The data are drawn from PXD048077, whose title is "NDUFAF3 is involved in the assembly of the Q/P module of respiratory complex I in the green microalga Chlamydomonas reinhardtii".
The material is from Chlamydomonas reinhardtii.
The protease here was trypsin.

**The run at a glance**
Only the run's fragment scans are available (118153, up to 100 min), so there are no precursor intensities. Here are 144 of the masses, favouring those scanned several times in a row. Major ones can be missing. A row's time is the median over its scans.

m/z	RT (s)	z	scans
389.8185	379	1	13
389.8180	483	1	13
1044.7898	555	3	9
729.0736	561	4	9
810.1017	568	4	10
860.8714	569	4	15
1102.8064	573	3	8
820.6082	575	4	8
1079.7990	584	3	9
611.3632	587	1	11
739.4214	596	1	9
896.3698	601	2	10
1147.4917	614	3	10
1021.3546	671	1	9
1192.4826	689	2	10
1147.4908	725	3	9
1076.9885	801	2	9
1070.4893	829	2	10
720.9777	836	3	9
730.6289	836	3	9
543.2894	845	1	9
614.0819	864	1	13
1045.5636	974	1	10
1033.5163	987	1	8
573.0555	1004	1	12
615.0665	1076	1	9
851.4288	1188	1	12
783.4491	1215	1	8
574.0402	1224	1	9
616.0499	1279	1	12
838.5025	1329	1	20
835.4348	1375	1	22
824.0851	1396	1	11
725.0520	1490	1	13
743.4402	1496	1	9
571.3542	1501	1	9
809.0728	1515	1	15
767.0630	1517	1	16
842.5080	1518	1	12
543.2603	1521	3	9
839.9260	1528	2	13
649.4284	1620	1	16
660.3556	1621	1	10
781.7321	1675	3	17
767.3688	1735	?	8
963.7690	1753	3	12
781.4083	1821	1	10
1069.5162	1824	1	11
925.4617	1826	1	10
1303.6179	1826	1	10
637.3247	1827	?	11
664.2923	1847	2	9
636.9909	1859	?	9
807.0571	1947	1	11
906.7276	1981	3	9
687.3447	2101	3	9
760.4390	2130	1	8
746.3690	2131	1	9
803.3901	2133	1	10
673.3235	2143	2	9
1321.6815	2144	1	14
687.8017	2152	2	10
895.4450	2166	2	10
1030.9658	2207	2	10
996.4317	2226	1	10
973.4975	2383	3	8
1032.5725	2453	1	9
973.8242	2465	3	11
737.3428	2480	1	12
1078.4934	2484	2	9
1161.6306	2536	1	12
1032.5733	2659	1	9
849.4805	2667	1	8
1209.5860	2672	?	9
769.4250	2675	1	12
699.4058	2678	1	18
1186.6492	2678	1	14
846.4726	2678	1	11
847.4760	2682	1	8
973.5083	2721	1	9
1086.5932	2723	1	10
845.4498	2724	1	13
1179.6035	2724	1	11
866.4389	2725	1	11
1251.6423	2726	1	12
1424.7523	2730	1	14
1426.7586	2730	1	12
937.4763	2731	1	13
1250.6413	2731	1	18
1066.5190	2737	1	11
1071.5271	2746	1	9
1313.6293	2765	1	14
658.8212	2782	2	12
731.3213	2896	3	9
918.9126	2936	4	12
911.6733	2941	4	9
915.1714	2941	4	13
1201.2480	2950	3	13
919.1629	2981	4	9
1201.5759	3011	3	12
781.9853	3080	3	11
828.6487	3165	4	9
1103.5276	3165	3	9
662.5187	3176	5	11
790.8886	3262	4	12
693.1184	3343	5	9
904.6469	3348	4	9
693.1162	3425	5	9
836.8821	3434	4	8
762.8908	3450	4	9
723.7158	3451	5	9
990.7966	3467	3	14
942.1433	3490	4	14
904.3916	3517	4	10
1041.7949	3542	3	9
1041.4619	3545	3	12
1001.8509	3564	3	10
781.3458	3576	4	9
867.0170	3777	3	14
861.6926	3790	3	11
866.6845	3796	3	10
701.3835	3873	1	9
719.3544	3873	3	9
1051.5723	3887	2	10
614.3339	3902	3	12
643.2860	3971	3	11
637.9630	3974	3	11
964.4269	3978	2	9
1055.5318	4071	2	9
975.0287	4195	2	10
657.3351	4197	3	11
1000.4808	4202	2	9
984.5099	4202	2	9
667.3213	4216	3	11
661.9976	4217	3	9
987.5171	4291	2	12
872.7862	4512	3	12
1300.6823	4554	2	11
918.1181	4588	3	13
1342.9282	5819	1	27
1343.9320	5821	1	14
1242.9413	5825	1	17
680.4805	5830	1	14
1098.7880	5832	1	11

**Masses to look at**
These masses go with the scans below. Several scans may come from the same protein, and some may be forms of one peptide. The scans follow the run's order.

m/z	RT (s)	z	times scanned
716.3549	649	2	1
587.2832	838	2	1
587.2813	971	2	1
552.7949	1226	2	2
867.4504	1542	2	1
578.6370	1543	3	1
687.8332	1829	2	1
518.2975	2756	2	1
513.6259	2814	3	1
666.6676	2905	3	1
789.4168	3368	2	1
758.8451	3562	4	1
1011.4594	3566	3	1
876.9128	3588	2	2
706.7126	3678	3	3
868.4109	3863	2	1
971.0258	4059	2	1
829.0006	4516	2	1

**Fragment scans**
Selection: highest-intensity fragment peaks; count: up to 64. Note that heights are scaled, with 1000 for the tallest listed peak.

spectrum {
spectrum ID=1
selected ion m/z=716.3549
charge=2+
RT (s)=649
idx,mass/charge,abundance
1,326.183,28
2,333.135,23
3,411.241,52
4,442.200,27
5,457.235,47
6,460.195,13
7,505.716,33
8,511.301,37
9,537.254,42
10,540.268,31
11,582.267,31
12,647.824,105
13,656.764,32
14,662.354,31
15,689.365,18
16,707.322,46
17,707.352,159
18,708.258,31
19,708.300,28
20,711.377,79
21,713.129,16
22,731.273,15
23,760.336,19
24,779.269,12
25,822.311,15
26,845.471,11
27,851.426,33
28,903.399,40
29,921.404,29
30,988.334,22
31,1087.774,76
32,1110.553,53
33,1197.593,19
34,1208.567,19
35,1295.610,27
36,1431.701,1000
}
Putative peptide: HPSDAAAAAEPPAAR
Probability correct: 90%
Assigned peaks: y5 (511.301); y7 (711.377); y12 (1110.553); y13 (1197.593); y14(2+) (647.824); b10 (921.404); b10-18 (903.399); prec-18(2+) (707.352); prec (1431.701)

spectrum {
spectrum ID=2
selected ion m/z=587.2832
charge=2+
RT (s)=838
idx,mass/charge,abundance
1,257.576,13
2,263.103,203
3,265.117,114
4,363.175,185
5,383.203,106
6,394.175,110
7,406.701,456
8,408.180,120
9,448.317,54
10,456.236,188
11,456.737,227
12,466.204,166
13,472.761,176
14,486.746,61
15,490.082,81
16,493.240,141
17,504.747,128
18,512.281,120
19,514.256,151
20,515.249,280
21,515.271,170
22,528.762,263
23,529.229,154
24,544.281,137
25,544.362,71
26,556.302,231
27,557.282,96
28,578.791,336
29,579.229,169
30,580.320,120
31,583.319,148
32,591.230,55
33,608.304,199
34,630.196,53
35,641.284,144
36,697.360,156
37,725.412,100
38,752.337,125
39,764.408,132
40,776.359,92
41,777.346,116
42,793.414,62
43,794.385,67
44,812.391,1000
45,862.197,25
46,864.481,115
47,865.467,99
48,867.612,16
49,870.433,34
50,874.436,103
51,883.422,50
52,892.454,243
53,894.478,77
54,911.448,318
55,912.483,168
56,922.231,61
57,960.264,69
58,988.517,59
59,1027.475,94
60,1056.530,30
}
Putative peptide: FDVN[Deamidated]NAEHVK
Probability correct: 90%
Not ruled out: FDVNN[Deamidated]AEHVK (prob. 10%)
Assigned peaks for the first candidate: y4 (512.281); y5 (583.319); y6 (697.360); y7 (812.391); y7(2+) (406.701); y8 (911.448); y8(2+) (456.236); b2 (263.103); b5 (591.230); y7-18 (794.385); y9-18(2+) (504.747)

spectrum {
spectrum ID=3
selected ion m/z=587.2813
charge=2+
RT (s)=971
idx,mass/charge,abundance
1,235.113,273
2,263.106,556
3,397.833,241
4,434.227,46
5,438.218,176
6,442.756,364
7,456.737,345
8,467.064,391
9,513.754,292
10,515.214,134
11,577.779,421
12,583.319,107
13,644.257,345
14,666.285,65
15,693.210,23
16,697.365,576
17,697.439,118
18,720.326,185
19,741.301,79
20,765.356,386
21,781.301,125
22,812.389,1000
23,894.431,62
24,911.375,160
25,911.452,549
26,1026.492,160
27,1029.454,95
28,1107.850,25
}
Same precursor as scan 2, but 2 min later. Shared peaks include scan 2's b2, y5, y6, y7 and y8.
Putative peptide: FDVN[Deamidated]NAEHVK
Probability correct: 98%
Assigned peaks: y5 (583.319); y6 (697.365); y7 (812.389); y8 (911.452); y9 (1026.492); y9(2+) (513.754); b2 (263.106); y8-17 (894.431); b6-18 (644.257)

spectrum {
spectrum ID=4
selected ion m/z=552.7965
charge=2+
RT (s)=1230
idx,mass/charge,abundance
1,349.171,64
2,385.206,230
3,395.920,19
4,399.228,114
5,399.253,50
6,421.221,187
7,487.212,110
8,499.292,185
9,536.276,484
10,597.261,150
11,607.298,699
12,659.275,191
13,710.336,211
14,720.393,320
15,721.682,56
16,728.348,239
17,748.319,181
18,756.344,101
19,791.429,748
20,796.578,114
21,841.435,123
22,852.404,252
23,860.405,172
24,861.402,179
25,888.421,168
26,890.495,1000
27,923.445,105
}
Putative peptide: DVVAIASTGSGK
Probability correct: 90%
Assigned peaks: y6 (536.276); y7 (607.298); y8 (720.393); y9 (791.429); y10 (890.495); b4 (385.206)

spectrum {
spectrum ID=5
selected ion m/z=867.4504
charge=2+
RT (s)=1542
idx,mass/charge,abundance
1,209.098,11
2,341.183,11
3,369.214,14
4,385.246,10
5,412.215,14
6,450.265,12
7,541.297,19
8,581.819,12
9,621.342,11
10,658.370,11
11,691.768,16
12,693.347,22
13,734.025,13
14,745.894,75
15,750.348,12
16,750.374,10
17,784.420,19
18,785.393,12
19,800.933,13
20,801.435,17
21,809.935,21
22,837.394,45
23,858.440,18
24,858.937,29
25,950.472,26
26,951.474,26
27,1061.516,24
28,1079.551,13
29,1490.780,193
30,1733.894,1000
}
Putative peptide: DKPTTLQLSGGSIDSSK
Probability correct: 90%
Assigned peaks: y7 (693.347); y8 (750.374); y9 (837.394); y10 (950.472); y15 (1490.780); y15(2+) (745.894); y16(2+) (809.935); b3 (341.183); b7 (784.420); y11-17 (1061.516); y16-18(2+) (800.933); y16-17(2+) (801.435); b16-18(2+) (785.393); prec-18(2+) (858.440); prec-17(2+) (858.937); prec (1733.894); PTTLQ internal (541.297); y10 isotope (951.474)

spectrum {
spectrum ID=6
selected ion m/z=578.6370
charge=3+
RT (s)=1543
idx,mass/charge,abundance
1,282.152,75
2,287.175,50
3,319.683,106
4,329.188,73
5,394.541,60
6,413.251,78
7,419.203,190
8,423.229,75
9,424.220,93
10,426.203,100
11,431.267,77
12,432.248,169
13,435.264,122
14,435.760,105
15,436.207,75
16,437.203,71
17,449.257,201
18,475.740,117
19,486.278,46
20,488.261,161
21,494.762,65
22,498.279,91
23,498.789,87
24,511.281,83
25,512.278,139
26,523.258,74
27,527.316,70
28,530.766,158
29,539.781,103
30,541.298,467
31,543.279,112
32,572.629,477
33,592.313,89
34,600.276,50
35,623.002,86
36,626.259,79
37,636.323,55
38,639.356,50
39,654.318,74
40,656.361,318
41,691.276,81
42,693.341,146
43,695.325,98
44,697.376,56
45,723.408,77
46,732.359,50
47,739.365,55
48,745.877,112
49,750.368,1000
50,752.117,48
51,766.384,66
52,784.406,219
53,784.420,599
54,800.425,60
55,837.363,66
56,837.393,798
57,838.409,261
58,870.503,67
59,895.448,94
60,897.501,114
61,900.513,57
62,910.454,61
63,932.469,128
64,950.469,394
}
Same neutral mass as scan 5, in a different charge state and at about the same time. The peaks in common include scan 5's b7, y7, y8, y9, y10 and y15(2+).
Putative peptide: DKPTTLQLSGGSIDSSK
Probability correct: 99%
Assigned peaks: y4 (436.207); y6 (636.323); y7 (693.341); y8 (750.368); y9 (837.393); y9(2+) (419.203); y10 (950.469); y10(2+) (475.740); y11(2+) (539.781); y14(2+) (697.376); y15(2+) (745.877); b5 (543.279); b6 (656.361); b7 (784.420); b8 (897.501); b8(2+) (449.257); y8-18 (732.359); y10-18 (932.469); y11-18(2+) (530.766); b4-18 (424.220); b6-18(2+) (319.683); b10-18(2+) (512.278); prec-18(3+) (572.629); PTTLQ internal (541.298)

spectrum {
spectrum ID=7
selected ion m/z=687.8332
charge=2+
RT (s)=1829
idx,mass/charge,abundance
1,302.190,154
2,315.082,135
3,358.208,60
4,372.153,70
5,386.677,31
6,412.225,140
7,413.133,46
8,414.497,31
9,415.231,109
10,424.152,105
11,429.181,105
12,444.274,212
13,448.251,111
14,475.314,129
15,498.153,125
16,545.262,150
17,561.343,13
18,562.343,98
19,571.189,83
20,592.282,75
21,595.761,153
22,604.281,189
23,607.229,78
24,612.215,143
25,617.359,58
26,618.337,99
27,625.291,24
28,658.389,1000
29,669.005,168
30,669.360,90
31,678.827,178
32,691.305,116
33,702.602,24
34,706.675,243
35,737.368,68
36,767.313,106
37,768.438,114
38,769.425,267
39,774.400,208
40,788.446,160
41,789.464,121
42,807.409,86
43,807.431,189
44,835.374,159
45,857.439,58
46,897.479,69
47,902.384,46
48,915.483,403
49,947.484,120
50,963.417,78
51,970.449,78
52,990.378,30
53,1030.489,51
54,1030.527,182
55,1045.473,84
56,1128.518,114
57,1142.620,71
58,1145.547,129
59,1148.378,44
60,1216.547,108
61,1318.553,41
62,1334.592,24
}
Putative peptide: SAADDEQPLFGPK
Probability correct: 99%
Assigned peaks: y4 (448.251); y5 (561.343); y6 (658.389); y8 (915.483); y9 (1030.527); y10 (1145.547); y7-17 (769.425); y8-18 (897.479); y10-17 (1128.518); b6-18 (571.189); prec-18(2+) (678.827); PLFG internal (415.231)

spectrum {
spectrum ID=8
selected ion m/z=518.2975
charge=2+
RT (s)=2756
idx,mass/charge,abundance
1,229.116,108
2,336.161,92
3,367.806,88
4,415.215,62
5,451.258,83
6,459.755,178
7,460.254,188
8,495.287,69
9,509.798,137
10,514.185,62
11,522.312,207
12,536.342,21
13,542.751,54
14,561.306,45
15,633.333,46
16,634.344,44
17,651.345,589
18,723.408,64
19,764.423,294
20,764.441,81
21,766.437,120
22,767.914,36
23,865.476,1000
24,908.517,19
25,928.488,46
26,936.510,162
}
Putative peptide: VATLEAYLR
Probability correct: 99%
Assigned peaks: y3 (451.258); y4 (522.312); y5 (651.345); y6 (764.423); y7 (865.476); y8 (936.510); y5-18 (633.333); y8-18(2+) (459.755); y8-17(2+) (460.254); ATLE internal (415.215)

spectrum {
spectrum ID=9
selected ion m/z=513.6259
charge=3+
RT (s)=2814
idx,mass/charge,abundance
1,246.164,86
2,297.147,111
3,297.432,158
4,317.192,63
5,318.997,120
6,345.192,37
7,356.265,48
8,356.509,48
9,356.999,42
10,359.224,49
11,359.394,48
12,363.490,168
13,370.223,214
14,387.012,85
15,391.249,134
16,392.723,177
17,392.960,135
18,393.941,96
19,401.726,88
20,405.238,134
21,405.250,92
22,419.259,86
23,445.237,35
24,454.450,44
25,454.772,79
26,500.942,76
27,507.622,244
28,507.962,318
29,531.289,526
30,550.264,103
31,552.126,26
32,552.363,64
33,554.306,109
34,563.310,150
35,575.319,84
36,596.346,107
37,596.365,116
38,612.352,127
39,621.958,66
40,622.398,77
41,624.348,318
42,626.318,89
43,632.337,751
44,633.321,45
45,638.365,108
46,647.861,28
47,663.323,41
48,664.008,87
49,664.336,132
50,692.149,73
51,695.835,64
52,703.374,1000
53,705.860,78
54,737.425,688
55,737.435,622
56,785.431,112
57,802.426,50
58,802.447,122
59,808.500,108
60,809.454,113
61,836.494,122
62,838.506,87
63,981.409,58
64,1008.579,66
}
Putative peptide: N[Deamidated]GRVPVLVATDVAAR
Probability correct: 85%
Not ruled out: other (prob. 15%)
Assigned peaks: y3 (317.192); y5 (531.289); y6 (632.337); y7 (703.374); y8 (802.447); y8(2+) (401.726); b6 (624.348); b7 (737.435); b8 (836.494); b10 (1008.579); y8-18(2+) (392.723); b13-18(2+) (638.365); a8 (808.500); prec-18(3+) (507.622)

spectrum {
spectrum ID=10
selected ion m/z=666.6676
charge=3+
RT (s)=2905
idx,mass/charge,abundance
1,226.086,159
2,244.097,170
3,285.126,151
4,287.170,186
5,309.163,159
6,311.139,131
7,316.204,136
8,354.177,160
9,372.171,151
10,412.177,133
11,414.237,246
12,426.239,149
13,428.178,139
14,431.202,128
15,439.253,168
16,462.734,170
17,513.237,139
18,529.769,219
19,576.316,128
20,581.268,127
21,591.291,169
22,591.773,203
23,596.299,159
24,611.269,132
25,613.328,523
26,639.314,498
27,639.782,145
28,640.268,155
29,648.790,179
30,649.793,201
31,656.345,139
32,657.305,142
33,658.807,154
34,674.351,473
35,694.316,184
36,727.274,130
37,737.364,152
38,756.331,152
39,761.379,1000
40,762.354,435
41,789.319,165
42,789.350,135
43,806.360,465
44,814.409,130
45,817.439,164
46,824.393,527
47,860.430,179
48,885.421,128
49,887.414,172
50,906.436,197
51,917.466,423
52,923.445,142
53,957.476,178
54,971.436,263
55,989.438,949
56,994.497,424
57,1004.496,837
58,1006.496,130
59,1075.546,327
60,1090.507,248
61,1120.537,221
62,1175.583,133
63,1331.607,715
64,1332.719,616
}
Putative peptide: YFTNLANVASGVSNSSAPAK
Probability correct: 90%
Assigned peaks: y7 (674.351); y8 (761.379); y10 (917.466); y11 (1004.496); y12 (1075.546); b2 (311.139); b5 (639.314); b7 (824.393); b9 (994.497); y7-18 (656.345); b8-17 (906.436); b11-18 (1120.537)

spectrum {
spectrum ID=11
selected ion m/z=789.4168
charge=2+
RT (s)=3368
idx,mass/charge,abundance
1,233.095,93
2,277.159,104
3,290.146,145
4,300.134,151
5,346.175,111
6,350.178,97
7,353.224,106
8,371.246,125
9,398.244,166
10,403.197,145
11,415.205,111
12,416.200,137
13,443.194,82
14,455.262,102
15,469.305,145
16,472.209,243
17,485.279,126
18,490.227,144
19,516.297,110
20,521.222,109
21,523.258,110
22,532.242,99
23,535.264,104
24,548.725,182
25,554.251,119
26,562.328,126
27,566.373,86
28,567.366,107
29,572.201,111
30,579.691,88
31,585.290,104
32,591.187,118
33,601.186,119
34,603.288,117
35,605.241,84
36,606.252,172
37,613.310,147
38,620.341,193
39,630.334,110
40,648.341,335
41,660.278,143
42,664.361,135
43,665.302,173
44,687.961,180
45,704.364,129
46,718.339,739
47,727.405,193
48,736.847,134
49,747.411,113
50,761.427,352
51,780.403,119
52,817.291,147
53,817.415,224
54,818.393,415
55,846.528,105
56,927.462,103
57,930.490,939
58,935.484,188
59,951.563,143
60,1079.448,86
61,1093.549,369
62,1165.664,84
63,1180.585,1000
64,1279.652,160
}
Putative peptide: LGQVSYLVLDEADR
Probability correct: 99%
Assigned peaks: y2 (290.146); y4 (490.227); y5 (605.241); y6 (718.339); y7 (817.415); y8 (930.490); y9 (1093.549); y10 (1180.585); y11 (1279.652); y12(2+) (704.364); b4 (398.244); b5 (485.279); b6 (648.341); b7 (761.427); y4-18 (472.209); b6-18 (630.334); a6 (620.341); prec-18(2+) (780.403)

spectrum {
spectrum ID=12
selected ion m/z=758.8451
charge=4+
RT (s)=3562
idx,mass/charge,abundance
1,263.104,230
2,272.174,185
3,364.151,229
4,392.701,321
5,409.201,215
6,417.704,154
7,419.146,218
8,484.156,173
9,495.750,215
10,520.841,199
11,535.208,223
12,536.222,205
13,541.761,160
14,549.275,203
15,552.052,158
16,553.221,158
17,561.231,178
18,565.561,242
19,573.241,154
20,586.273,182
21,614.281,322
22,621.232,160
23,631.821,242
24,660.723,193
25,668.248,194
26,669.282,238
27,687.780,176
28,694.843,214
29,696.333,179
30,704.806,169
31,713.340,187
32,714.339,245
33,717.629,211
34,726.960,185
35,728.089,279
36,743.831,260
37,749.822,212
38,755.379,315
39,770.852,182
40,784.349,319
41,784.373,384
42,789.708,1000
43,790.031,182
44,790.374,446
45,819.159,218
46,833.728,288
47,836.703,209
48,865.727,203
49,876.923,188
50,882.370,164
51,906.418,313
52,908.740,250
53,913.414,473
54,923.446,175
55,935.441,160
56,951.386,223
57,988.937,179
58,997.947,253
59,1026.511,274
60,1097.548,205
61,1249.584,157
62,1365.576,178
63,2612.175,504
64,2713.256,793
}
Putative peptide: GDFTNMPFKENTFDGAYAIEATC[Carbamidomethyl]HAPK
Probability correct: 90%
Assigned peaks: y6 (713.340); y7 (784.373); y8 (913.414); y9 (1026.511); y10 (1097.548); y10(2+) (549.275); y13(2+) (694.843); y18(2+) (997.947); y21(3+) (789.708); y22(2+) (1249.584); y23 (2612.175); y24 (2713.256); b5 (535.208); y14-17(2+) (743.831); y18-18(2+) (988.937); b12-17 (1365.576); DFT internal (364.151)

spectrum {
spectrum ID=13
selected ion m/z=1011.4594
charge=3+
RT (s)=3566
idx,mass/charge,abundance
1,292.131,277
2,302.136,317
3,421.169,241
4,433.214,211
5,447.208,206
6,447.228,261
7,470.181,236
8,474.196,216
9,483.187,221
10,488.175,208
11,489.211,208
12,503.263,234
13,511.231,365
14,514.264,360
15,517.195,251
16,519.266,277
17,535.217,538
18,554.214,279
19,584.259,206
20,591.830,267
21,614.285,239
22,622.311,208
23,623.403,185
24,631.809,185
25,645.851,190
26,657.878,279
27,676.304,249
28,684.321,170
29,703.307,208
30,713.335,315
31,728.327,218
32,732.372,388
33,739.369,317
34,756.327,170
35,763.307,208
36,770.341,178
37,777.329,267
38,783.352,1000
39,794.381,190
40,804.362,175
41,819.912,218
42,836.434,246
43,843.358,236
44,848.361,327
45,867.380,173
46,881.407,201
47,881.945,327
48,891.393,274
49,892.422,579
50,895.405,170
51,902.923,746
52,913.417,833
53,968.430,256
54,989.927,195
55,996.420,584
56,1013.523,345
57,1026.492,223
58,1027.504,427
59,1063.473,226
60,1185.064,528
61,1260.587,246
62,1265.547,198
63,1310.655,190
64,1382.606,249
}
Same neutral mass as scan 12, at another charge and at about the same time. Recurring here: that scan's b5, y6, y8 and y9.
Putative peptide: GDFTNMPFKENTFDGAYAIEATC[Carbamidomethyl]HAPK
Probability correct: 90%
Assigned peaks: y6 (713.335); y8 (913.417); y9 (1026.492); y11 (1260.587); b4 (421.169); b5 (535.217); b7 (763.307); b10(2+) (584.259); b12 (1382.606); b17(2+) (968.430); y8-18 (895.405); b5-18 (517.195); b9-17(2+) (511.231); b13-18(2+) (756.327); a3 (292.131); EAT internal (302.136); ATC[Carbamidomethyl]H internal (470.181)

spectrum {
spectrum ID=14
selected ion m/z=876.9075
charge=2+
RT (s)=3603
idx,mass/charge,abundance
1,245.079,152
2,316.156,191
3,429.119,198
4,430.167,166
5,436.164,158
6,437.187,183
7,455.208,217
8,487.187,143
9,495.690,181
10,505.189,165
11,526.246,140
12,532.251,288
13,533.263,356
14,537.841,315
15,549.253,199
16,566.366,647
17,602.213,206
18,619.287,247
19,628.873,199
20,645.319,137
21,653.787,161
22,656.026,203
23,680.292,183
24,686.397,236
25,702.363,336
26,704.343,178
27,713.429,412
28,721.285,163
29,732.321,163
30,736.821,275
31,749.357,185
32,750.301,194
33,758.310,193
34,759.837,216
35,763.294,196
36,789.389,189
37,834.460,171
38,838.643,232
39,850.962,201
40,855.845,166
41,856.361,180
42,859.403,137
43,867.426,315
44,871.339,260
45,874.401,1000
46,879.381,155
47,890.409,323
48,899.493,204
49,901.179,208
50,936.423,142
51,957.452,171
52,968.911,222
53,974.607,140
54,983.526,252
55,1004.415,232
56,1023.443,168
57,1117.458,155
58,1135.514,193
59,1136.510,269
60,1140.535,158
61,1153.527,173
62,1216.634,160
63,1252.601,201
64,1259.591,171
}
Putative peptide: IM[Oxidation]DEINFGN[Deamidated]GLPEMR
Probability correct: 95%
Assigned peaks: y4 (532.251); y6 (702.363); y8 (874.401); y10 (1135.514); b4 (505.189); b6 (732.321); b7 (879.381); b8 (936.423); b4-18 (487.187); y10 isotope (1136.510)

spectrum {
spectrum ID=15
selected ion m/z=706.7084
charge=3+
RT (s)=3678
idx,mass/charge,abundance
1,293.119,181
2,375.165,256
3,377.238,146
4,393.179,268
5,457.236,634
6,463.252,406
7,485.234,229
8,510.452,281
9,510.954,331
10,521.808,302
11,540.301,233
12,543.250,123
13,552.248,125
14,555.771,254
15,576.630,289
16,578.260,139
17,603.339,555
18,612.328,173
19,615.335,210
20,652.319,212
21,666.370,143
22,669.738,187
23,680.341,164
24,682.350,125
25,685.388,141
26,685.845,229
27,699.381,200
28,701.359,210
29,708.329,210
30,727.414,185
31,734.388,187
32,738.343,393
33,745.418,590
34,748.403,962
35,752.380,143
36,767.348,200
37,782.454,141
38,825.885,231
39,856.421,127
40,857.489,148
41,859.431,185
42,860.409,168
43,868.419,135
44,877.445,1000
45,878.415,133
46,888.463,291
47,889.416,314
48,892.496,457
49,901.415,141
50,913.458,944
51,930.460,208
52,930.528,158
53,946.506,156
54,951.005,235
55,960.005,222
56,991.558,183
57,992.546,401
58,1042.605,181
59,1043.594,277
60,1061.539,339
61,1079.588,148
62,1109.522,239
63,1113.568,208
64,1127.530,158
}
Putative peptide: VLKPGSYFVSYEWVSTQK
Probability correct: 90%
Assigned peaks: y4 (463.252); y6 (748.403); y7 (877.445); y9 (1127.530); y15(2+) (889.416); b7 (745.418); b8 (892.496); b9 (991.558); b12(2+) (685.845); y7-18 (859.431); y7-17 (860.409); y9-18 (1109.522); b7-18 (727.414); b11-18(2+) (612.328); b16-18(2+) (913.458); YEWV internal (578.260)

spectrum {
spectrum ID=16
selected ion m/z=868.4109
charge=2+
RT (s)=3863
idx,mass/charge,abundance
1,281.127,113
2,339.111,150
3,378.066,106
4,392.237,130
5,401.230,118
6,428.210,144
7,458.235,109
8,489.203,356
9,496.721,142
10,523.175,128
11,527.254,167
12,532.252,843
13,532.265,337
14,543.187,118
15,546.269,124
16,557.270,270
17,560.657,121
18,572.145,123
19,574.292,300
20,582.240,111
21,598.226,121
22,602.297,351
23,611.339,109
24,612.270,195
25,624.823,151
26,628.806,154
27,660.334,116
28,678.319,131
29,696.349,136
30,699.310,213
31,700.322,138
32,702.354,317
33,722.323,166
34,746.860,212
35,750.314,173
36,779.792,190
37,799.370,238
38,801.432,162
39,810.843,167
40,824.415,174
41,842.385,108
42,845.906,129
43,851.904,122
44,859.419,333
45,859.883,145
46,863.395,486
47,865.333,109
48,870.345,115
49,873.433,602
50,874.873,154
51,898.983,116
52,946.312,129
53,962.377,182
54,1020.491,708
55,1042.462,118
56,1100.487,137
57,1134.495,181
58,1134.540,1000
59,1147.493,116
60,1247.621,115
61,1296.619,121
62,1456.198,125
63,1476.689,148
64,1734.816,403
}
Putative peptide: IMDEINFGNGLPEMR
Probability correct: 90%
Assigned peaks: y4 (532.252); y6 (702.354); y8 (873.433); y9 (1020.491); y10 (1134.540); y11 (1247.621); b4 (489.203); b5 (602.297); b7 (863.395); y7-17 (799.370); y8-18(2+) (428.210); b6-17 (699.310); a5 (574.292); prec-18(2+) (859.419); prec-17(2+) (859.883)

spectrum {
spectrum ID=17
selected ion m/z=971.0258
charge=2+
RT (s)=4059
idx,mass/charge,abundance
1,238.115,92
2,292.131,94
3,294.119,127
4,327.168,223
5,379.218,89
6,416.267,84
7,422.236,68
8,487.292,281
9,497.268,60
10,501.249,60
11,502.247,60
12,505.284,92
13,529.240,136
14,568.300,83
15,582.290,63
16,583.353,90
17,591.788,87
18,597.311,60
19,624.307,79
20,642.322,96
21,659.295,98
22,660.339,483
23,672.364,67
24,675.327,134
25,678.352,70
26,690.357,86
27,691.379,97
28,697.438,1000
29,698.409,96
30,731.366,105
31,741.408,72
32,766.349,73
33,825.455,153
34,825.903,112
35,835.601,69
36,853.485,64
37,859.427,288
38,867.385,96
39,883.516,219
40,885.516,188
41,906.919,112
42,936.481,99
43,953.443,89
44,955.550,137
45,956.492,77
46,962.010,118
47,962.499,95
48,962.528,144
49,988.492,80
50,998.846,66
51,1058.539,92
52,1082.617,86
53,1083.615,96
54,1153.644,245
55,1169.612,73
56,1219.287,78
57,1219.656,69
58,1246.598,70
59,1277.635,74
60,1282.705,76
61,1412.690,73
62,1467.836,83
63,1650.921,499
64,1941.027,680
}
Putative peptide: YGAPSAIQAQAWPIALAGR
Probability correct: 90%
Assigned peaks: y4 (416.267); y5 (487.292); y7 (697.438); y8 (883.516); y10 (1082.617); y11 (1153.644); y16(2+) (825.455); b3 (292.131); b7 (660.339); b9 (859.427); b11 (1058.539); y6-17 (583.353); b6-18 (529.240); b7-18 (642.322); prec-18(2+) (962.010); prec-17(2+) (962.499); APSA internal (327.168); y10 isotope (1083.615)

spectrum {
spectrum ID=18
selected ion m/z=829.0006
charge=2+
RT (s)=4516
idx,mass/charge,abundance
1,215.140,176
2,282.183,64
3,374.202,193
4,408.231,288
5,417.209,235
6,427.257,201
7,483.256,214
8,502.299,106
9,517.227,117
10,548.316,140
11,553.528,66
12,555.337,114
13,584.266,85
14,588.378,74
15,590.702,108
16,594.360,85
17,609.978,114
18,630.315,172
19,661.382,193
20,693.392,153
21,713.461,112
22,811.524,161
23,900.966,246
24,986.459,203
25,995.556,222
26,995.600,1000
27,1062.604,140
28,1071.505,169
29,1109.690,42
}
Putative peptide: TLGYLLPALVQIQAR as its M+1 isotope
Probability correct: 60%
Not ruled out: other (prob. 40%)
Assigned peaks: y9 (995.600); b2 (215.140); b5 (548.316); b6 (661.382); b4-18 (417.209); LPA internal (282.183)

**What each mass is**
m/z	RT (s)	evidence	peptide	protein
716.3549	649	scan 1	HPSDAAAAAEPPAAR	RNA helicase (A0A2K3DQE6)
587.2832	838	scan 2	FDVN[Deamidated]NAEHVK (site uncertain)	Methyltransferase (A0A2K3D3B1)
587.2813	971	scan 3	FDVN[Deamidated]NAEHVK	Methyltransferase (A0A2K3D3B1)
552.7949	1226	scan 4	DVVAIASTGSGK	RNA helicase (A0A2K3DQE6)
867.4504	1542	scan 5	DKPTTLQLSGGSIDSSK	Methyltransferase (A0A2K3D3B1)
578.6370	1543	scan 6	DKPTTLQLSGGSIDSSK	Methyltransferase (A0A2K3D3B1)
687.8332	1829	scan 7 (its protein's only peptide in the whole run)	SAADDEQPLFGPK	Uncharacterized protein (A0A2K3DAU4) (rests on one peptide)
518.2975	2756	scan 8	VATLEAYLR	RNA helicase (A0A2K3DQE6)
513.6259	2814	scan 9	N[Deamidated]GRVPVLVATDVAAR	RNA helicase (A0A2K3DQE6)
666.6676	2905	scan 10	YFTNLANVASGVSNSSAPAK	PF25
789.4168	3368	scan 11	LGQVSYLVLDEADR	RNA helicase (A0A2K3DQE6)
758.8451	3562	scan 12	GDFTNMPFKENTFDGAYAIEATC[Carbamidomethyl]HAPK	Methyltransferase (A0A2K3D3B1)
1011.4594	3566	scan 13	GDFTNMPFKENTFDGAYAIEATC[Carbamidomethyl]HAPK	Methyltransferase (A0A2K3D3B1)
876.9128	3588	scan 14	IM[Oxidation]DEINFGN[Deamidated]GLPEMR	Methyltransferase (A0A2K3D3B1)
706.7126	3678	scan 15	VLKPGSYFVSYEWVSTQK	Methyltransferase (A0A2K3D3B1)
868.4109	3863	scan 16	IMDEINFGNGLPEMR	Methyltransferase (A0A2K3D3B1)
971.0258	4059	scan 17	YGAPSAIQAQAWPIALAGR	RNA helicase (A0A2K3DQE6)
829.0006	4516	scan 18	TLGYLLPALVQIQAR as its M+1 isotope (uncertain)	RNA helicase (A0A2K3DQE6), if the peptide is right

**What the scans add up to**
- Scans 1, 4, 8, 9, 11 and 17: 6 peptides of RNA helicase (CHLRE_06g291150v5, A0A2K3DQE6). These scans cover residues 210-224, 282-312, 437-450, 528-536 and 630-644 of its 818 residues. Scan 18 may belong here too.
- Scans 2, 3, 5, 6, 12, 13, 14, 15 and 16: 5 peptides of Methyltransferase (CHLRE_12g500500v5, A0A2K3D3B1). These scans cover residues 53-69, 205-231 and 242-284 of its 405 residues.